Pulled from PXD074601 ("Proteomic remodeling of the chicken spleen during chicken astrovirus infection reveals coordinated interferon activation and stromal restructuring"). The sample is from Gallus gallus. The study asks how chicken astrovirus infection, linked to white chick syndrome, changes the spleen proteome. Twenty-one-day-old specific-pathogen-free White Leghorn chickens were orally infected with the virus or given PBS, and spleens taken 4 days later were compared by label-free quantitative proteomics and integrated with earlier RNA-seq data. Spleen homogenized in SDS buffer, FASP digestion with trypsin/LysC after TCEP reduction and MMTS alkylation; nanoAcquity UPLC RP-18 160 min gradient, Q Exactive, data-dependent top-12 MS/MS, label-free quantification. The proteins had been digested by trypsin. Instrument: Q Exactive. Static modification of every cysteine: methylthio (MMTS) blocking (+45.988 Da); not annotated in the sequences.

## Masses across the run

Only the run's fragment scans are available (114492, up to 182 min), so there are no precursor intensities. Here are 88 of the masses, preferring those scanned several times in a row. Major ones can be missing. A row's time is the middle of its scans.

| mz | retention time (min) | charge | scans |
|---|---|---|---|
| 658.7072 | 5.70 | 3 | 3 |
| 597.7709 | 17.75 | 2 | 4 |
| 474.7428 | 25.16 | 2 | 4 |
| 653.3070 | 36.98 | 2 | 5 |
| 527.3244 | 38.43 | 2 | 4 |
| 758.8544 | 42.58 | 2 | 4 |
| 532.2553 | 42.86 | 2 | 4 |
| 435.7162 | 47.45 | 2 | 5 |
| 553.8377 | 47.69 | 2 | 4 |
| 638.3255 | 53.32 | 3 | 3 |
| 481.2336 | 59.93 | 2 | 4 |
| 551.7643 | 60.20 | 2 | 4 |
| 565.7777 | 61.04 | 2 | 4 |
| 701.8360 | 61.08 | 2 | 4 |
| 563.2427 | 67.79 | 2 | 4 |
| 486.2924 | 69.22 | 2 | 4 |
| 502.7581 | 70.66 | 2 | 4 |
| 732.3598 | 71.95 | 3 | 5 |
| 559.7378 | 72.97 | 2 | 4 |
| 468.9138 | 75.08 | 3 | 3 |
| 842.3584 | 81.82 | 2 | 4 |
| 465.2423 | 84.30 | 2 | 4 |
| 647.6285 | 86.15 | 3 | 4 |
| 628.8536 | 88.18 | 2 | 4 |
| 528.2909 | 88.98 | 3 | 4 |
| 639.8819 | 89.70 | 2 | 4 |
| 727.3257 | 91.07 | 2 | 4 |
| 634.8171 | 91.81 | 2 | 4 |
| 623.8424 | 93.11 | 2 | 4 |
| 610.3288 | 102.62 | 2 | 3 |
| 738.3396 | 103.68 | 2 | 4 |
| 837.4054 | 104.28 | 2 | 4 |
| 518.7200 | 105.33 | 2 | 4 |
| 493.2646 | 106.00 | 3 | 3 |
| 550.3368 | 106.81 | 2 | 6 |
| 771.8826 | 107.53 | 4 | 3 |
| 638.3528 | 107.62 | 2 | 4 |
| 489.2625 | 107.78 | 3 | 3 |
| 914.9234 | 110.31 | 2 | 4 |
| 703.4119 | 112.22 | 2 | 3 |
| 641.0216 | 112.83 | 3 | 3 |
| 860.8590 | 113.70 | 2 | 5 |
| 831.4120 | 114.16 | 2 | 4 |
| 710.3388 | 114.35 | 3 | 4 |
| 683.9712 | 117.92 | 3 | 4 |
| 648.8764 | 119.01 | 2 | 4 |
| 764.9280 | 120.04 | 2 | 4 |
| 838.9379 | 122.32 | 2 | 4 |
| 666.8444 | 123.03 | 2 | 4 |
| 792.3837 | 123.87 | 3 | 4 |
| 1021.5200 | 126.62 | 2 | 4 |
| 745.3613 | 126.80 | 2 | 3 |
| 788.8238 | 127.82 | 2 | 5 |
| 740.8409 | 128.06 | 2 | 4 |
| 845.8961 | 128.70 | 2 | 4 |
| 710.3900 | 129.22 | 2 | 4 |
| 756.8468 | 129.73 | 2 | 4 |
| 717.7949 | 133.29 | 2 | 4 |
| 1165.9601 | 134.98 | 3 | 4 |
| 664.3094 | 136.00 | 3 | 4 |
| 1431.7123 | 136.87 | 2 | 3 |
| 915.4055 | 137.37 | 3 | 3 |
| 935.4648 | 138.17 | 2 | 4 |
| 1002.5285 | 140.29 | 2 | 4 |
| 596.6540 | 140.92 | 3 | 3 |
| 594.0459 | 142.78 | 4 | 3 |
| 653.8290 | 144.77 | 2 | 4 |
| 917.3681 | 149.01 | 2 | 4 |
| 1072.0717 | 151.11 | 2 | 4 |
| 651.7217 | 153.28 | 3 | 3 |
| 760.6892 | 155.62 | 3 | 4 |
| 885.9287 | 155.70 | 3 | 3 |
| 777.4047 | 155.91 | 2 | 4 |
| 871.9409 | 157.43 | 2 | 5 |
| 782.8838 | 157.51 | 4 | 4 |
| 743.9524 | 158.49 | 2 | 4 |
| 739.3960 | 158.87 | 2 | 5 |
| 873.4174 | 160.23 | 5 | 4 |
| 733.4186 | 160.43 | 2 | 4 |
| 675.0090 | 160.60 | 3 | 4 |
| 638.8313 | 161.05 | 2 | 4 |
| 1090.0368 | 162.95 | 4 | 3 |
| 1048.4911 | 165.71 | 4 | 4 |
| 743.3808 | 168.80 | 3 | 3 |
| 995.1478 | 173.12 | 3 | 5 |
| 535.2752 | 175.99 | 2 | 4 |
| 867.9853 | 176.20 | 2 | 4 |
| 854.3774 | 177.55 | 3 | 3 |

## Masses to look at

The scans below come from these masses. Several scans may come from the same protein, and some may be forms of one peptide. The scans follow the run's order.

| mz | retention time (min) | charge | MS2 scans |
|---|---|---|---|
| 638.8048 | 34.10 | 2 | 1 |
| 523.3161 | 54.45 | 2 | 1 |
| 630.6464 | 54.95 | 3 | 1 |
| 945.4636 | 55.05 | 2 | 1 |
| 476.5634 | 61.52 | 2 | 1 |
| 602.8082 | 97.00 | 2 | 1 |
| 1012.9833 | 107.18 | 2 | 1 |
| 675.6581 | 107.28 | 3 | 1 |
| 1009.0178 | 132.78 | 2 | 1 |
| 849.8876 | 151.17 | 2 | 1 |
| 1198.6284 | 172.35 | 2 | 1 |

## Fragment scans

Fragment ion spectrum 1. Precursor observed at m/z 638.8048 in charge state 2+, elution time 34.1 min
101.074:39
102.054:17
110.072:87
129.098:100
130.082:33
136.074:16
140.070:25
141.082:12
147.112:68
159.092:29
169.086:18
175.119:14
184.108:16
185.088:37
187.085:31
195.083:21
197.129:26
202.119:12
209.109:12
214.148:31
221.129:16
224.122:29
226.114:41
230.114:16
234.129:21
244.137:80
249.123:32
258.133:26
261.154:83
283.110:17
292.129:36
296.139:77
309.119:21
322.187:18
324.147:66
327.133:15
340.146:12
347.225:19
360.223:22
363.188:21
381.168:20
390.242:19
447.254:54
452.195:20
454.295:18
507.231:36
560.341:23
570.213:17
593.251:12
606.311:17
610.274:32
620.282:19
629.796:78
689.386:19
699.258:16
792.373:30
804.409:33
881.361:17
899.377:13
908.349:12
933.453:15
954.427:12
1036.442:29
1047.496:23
Leading candidate: QTNEDELSVNK
Match confidence: 0.99
Fragment assignments: {"y2": 261.154, "prec-H2O++": 629.796, "y1": 147.112, "y4": 447.254, "y7": 804.409, "y9": 1047.496, "y5": 560.341, "y3": 360.223, "y6": 689.386, "b5-H2O": 570.213, "E immonium": 102.054, "b2": 230.114, "b6-H2O": 699.258, "b3-NH3": 327.133, "y8": 933.453, "b8-H2O": 899.377, "a2": 202.119}

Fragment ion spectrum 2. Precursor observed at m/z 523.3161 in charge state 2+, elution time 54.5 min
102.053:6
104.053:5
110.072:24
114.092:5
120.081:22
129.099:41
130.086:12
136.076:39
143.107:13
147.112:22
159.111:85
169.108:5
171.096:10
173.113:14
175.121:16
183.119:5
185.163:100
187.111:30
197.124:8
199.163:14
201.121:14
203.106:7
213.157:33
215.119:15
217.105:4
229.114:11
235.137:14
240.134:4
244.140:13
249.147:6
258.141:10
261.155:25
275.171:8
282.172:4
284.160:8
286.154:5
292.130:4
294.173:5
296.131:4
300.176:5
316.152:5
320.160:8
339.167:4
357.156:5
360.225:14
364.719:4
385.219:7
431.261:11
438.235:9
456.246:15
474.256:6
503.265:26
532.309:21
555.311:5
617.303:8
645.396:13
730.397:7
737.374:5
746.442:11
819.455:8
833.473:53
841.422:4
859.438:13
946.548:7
Leading candidate: VLSTLTAVNK
Match confidence: 0.99
Fragment assignments: {"a2": 185.163, "y8": 833.473, "b2": 213.157, "y2": 261.155, "y1": 147.112, "y5": 532.309, "y3": 360.225, "y6": 645.396, "y1-NH3": 130.086, "y4": 431.261, "y7": 746.442, "y5-NH3++": 258.141, "y9": 946.548, "y7-H2O++": 364.719}

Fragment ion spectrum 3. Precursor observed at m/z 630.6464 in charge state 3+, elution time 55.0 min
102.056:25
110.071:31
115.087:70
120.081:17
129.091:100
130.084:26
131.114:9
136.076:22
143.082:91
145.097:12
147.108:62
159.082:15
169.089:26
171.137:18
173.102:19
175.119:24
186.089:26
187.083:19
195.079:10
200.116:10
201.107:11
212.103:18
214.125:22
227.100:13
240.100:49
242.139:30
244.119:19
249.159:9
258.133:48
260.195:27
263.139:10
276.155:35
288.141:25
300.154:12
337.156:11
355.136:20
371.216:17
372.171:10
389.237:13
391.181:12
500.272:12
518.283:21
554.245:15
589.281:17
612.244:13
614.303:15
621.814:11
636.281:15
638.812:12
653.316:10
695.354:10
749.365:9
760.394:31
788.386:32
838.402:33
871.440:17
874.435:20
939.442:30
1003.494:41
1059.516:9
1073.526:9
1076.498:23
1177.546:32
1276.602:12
Leading candidate: AAATGELVTHTGQVYDEK
Match confidence: 0.99
Fragment assignments: {"b2": 143.082, "a2": 115.087, "y2": 276.155, "y7": 838.402, "y14++": 788.386, "y10": 1177.546, "H immonium": 110.071, "y8": 939.442, "y1-NH3": 130.084, "E immonium": 102.056, "y9": 1076.498, "Y immonium": 136.076, "y16++": 874.435, "y10++": 589.281, "b7": 614.303, "y5-NH3": 636.281, "y4": 554.245, "internal-GEL": 300.154, "y3": 391.181, "y11": 1276.602, "y11++": 638.812, "y5": 653.316, "y12++": 695.354}

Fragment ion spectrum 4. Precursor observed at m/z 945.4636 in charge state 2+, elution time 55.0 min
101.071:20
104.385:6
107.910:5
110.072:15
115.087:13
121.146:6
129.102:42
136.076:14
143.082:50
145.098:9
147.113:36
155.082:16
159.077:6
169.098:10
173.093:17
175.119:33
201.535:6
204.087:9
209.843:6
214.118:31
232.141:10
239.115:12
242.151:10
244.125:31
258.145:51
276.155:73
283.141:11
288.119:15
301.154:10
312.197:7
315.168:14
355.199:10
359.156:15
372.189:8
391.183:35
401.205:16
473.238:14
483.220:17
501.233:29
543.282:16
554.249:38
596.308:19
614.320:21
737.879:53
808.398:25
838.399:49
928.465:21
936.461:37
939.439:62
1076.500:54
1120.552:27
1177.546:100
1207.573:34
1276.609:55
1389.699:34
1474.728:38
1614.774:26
Same neutral mass as scan 3, at another charge and at about the same time. Shared peaks include that scan's y2, y3, y4, y7, y8, y9, y10 and y11.
Leading candidate: AAATGELVTHTGQVYDEK
Match confidence: 0.99
Fragment assignments: {"y10": 1177.546, "y2": 276.155, "y8": 939.439, "y11": 1276.609, "y9": 1076.500, "y2-H2O": 258.145, "b2": 143.082, "y7": 838.399, "y1-H2O": 129.102, "y4": 554.249, "prec-H2O++": 936.461, "y1": 147.113, "y3": 391.183, "y12": 1389.699, "b3": 214.118, "b6": 501.233, "b16": 1614.774, "b7": 614.320, "Q immonium": 101.071, "b7-H2O": 596.308, "b6-H2O": 483.220, "internal-AT": 173.093, "internal-AT-H2O": 155.082, "internal-TGEL": 401.205, "internal-TGE": 288.119, "internal-ATGE": 359.156, "H immonium": 110.072, "b4": 315.168, "a6": 473.238, "Y immonium": 136.076, "a2": 115.087, "internal-TH": 239.115, "internal-AT-CO": 145.098, "b5": 372.189, "internal-TG": 159.077}

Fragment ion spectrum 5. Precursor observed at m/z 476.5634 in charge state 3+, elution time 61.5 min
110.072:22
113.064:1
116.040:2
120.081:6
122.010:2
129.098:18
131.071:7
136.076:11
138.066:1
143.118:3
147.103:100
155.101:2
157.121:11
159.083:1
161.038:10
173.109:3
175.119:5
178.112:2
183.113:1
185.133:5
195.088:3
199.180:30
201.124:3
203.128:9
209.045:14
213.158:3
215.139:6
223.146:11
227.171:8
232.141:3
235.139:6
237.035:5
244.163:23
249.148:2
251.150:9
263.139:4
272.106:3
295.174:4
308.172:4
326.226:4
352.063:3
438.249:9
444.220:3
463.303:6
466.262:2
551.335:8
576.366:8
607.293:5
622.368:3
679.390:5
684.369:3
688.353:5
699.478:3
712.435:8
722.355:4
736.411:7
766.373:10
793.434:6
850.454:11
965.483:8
Leading candidate: IISCDGGGGALGHPK
Match confidence: 0.99
Fragment assignments: {"a2": 199.180, "y2": 244.163, "H immonium": 110.072, "y10": 850.454, "y4": 438.249, "y5": 551.335, "y11": 965.483, "y8": 736.411, "y9": 793.434, "y7": 679.390, "internal-LGH": 308.172, "y6": 622.368, "internal-SCD": 352.063}

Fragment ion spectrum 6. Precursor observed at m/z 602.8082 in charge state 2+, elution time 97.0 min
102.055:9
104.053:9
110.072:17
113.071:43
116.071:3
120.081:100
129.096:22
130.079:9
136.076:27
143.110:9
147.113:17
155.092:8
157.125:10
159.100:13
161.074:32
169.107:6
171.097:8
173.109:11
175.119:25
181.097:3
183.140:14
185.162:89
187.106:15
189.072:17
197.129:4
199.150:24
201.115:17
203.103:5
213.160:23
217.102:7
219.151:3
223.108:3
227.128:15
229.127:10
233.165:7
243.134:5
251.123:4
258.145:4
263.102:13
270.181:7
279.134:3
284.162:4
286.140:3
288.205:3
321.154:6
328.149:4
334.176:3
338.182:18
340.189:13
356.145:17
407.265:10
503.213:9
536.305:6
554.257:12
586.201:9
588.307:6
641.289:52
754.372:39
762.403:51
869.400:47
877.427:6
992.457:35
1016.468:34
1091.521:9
Leading candidate: IVDDPEEFLK
Match confidence: 0.99
Fragment assignments: {"F immonium": 120.081, "a2": 185.162, "y6": 762.403, "y8": 992.457, "b2": 213.160, "y1": 147.113, "internal-PEE": 356.145, "y3": 407.265, "internal-PEEF": 503.213, "E immonium": 102.055, "y9": 1091.521, "y4": 536.305, "y7": 877.427}

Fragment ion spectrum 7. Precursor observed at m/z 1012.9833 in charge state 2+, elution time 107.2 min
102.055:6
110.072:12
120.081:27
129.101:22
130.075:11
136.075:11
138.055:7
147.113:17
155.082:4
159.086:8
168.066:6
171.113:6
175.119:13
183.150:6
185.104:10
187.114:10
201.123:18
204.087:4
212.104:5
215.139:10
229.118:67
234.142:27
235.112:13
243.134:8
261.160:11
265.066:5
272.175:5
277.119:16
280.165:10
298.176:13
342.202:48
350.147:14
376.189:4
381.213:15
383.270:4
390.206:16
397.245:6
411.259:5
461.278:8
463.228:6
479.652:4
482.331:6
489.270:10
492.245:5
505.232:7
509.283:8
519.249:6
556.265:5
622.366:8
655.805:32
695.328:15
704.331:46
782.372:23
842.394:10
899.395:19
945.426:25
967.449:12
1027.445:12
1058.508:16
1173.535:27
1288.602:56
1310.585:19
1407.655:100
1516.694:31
Leading candidate: VELFEPHDLYSGEQFSK
Match confidence: 0.99
Fragment assignments: {"y12": 1407.655, "b2": 229.118, "b3": 342.202, "y12++": 704.331, "y11++": 655.805, "b13": 1516.694, "F immonium": 120.081, "y2": 234.142, "y10": 1173.535, "y8": 945.426, "y7": 782.372, "y1-H2O": 129.101, "y11": 1310.585, "a2": 201.123, "y1": 147.113, "internal-FE": 277.119, "y9": 1058.508, "y6": 695.328, "y3": 381.213, "internal-PHD": 350.147, "H immonium": 110.072, "b8": 967.449, "internal-LF": 261.160, "Y immonium": 136.075, "y14++": 842.394, "b4": 489.270, "internal-EL-CO": 215.139, "a4": 461.278, "internal-EL": 243.134, "E immonium": 102.055, "internal-PHDL": 463.228, "y4-NH3": 492.245}

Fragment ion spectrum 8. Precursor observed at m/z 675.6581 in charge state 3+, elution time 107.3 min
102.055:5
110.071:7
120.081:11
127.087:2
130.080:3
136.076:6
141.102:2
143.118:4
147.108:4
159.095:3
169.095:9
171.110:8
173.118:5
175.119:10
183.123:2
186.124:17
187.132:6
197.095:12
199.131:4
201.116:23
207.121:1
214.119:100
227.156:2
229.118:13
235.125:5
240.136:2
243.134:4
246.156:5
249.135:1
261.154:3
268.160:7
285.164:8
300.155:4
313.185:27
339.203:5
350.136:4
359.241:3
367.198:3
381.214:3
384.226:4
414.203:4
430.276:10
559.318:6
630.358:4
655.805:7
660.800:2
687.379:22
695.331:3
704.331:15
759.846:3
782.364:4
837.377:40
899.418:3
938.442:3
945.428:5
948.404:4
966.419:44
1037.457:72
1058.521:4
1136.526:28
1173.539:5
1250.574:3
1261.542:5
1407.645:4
Same neutral mass as scan 7, at another charge and at about the same time. Recurring here: that scan's y6, y7, y8, y9, y10, y11++, y12 and y12++.
Leading candidate: VELFEPHDLYSGEQFSK
Match confidence: 0.90
Fragment assignments: {"y12++": 704.331, "b2": 229.118, "F immonium": 120.081, "H immonium": 110.071, "y11++": 655.805, "Y immonium": 136.076, "E immonium": 102.055, "y8": 945.428, "y10": 1173.539, "y12": 1407.645, "y7": 782.364, "y9": 1058.521, "y6": 695.331, "y13-H2O++": 759.846, "y3": 381.214}
Apparently also in the isolation window: VNVAECGAEALAR/2 at m/z 674.82, with y1 175.119, b2 214.119, y2 246.156, b3 313.185, y3 359.241, y4 430.276, y5 559.318, y6 630.358, y7 687.379

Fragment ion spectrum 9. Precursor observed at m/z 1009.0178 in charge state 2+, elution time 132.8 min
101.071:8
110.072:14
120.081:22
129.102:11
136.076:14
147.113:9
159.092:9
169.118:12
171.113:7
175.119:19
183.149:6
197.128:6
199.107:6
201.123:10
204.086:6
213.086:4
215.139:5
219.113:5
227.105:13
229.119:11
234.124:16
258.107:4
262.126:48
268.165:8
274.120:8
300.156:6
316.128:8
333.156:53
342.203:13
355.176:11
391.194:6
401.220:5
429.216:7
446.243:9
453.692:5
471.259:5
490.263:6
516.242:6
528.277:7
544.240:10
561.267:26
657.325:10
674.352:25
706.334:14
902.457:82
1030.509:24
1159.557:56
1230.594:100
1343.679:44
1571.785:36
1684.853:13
Leading candidate: NFAIDLIAEQPVSEVESR
Match confidence: 0.99
Fragment assignments: {"y11": 1230.594, "y8": 902.457, "y10": 1159.557, "b3": 333.156, "y12": 1343.679, "y14": 1571.785, "b5": 561.267, "b6": 674.352, "y9": 1030.509, "F immonium": 120.081, "y1": 175.119, "a2": 234.124, "y6": 706.334, "y15": 1684.853, "internal-IDL": 342.203, "internal-ID": 229.119, "internal-ID-CO": 201.123, "b6-NH3": 657.325, "b5-NH3": 544.240, "b4": 446.243, "b3-NH3": 316.128, "Q immonium": 101.071, "b4-NH3": 429.216, "internal-PV": 197.128, "internal-AID": 300.156, "y3": 391.194, "y4": 490.263, "internal-FA": 219.113, "internal-EQ": 258.107}

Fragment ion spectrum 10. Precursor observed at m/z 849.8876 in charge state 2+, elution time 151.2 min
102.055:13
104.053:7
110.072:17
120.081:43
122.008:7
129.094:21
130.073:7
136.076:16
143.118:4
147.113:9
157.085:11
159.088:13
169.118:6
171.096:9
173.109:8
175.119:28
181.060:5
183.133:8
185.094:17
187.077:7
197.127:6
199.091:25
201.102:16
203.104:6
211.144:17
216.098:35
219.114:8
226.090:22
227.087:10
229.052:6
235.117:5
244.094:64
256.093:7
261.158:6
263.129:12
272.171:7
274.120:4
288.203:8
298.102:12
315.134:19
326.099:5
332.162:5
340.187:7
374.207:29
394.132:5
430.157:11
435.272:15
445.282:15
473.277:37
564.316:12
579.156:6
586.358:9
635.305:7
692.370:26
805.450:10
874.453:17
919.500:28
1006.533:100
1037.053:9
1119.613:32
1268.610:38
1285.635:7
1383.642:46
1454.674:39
Leading candidate: NEADCISNIQEFLR as its M+1 isotope
Match confidence: 0.99
Fragment assignments: {"y8": 1006.533, "b2": 244.094, "y11": 1383.642, "F immonium": 120.081, "y12": 1454.674, "y10": 1268.610, "a2": 216.098, "y9": 1119.613, "y1": 175.119, "y7": 919.500, "y5": 692.370, "b3": 315.134, "y3": 435.272, "E immonium": 102.055, "b3-NH3": 298.102, "y4": 564.316, "b4": 430.157, "y6": 805.450, "y2": 288.203, "internal-FL": 261.158, "b5": 579.156}

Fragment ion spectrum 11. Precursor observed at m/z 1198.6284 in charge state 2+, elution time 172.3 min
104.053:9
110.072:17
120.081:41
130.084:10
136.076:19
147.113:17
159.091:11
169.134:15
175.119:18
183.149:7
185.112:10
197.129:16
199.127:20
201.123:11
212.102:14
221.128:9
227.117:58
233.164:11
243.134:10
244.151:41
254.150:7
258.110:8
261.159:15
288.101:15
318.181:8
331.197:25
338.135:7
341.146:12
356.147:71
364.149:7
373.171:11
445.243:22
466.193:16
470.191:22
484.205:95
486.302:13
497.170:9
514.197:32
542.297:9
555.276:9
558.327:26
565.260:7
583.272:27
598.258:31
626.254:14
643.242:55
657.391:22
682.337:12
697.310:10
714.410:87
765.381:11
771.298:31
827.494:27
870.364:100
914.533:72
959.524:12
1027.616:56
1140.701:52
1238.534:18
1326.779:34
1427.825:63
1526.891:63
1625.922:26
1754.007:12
Leading candidate: (+42.01)-MNPEEQVVTWLISLGVLNSPK
Match confidence: 0.99
Fragment assignments: {"b7": 870.364, "internal-PEEQ": 484.205, "y7": 714.410, "y9": 914.533, "internal-PEE": 356.147, "y14": 1526.891, "y13": 1427.825, "y10": 1027.616, "b5": 643.242, "y11": 1140.701, "y12": 1326.779, "b4": 514.197, "b6": 771.298, "internal-PEEQV": 583.272, "y8": 827.494, "y5": 558.327, "y3": 331.197, "y4": 445.243, "y6": 657.391, "internal-NPEE": 470.191, "b10-H2O": 1238.534, "y1": 147.113, "b2": 288.101, "internal-NP": 212.102, "y16": 1754.007, "internal-NPE": 341.146, "internal-PEEQVV": 682.337, "W immonium": 159.091, "internal-VT": 201.123, "y1-NH3": 130.084, "M immonium": 104.053, "b4-NH3": 497.170, "internal-EQ": 258.110, "internal-PEE-H2O": 338.135}

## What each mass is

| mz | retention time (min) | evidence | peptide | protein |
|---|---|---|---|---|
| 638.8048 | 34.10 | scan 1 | QTNEDELSVNK | ARHGEF6 |
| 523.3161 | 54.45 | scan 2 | VLSTLTAVNK | ARHGEF6 |
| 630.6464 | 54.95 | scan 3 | AAATGELVTHTGQVYDEK | NDUFS6 |
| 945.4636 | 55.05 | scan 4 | AAATGELVTHTGQVYDEK | NDUFS6 |
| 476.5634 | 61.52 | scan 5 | IISCDGGGGALGHPK | NDUFS6 |
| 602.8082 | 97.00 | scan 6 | IVDDPEEFLK | ARHGEF6 |
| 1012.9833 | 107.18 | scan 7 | VELFEPHDLYSGEQFSK | ARHGEF6 |
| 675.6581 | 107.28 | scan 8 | VELFEPHDLYSGEQFSK | ARHGEF6 |
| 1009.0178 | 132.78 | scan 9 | NFAIDLIAEQPVSEVESR | NDUFS6 |
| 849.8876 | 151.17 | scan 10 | NEADCISNIQEFLR as its M+1 isotope | ARHGEF6 |
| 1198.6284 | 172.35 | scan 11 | (+42.01)-MNPEEQVVTWLISLGVLNSPK | ARHGEF6 |

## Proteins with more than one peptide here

- Scans 1, 2, 6, 7, 8, 10 and 11: 6 peptides of Rho guanine nucleotide exchange factor 6 (ARHGEF6, Q5ZLR6). These scans cover residues 1-21, 23-32, 62-75, 82-108 and 165-175 of its 764 residues.
- Scans 3, 4, 5 and 9: 3 peptides of NADH:ubiquinone oxidoreductase subunit S6 (NDUFS6, E1BQN0). These scans cover residues 36-53 and 70-102 of its 196 residues.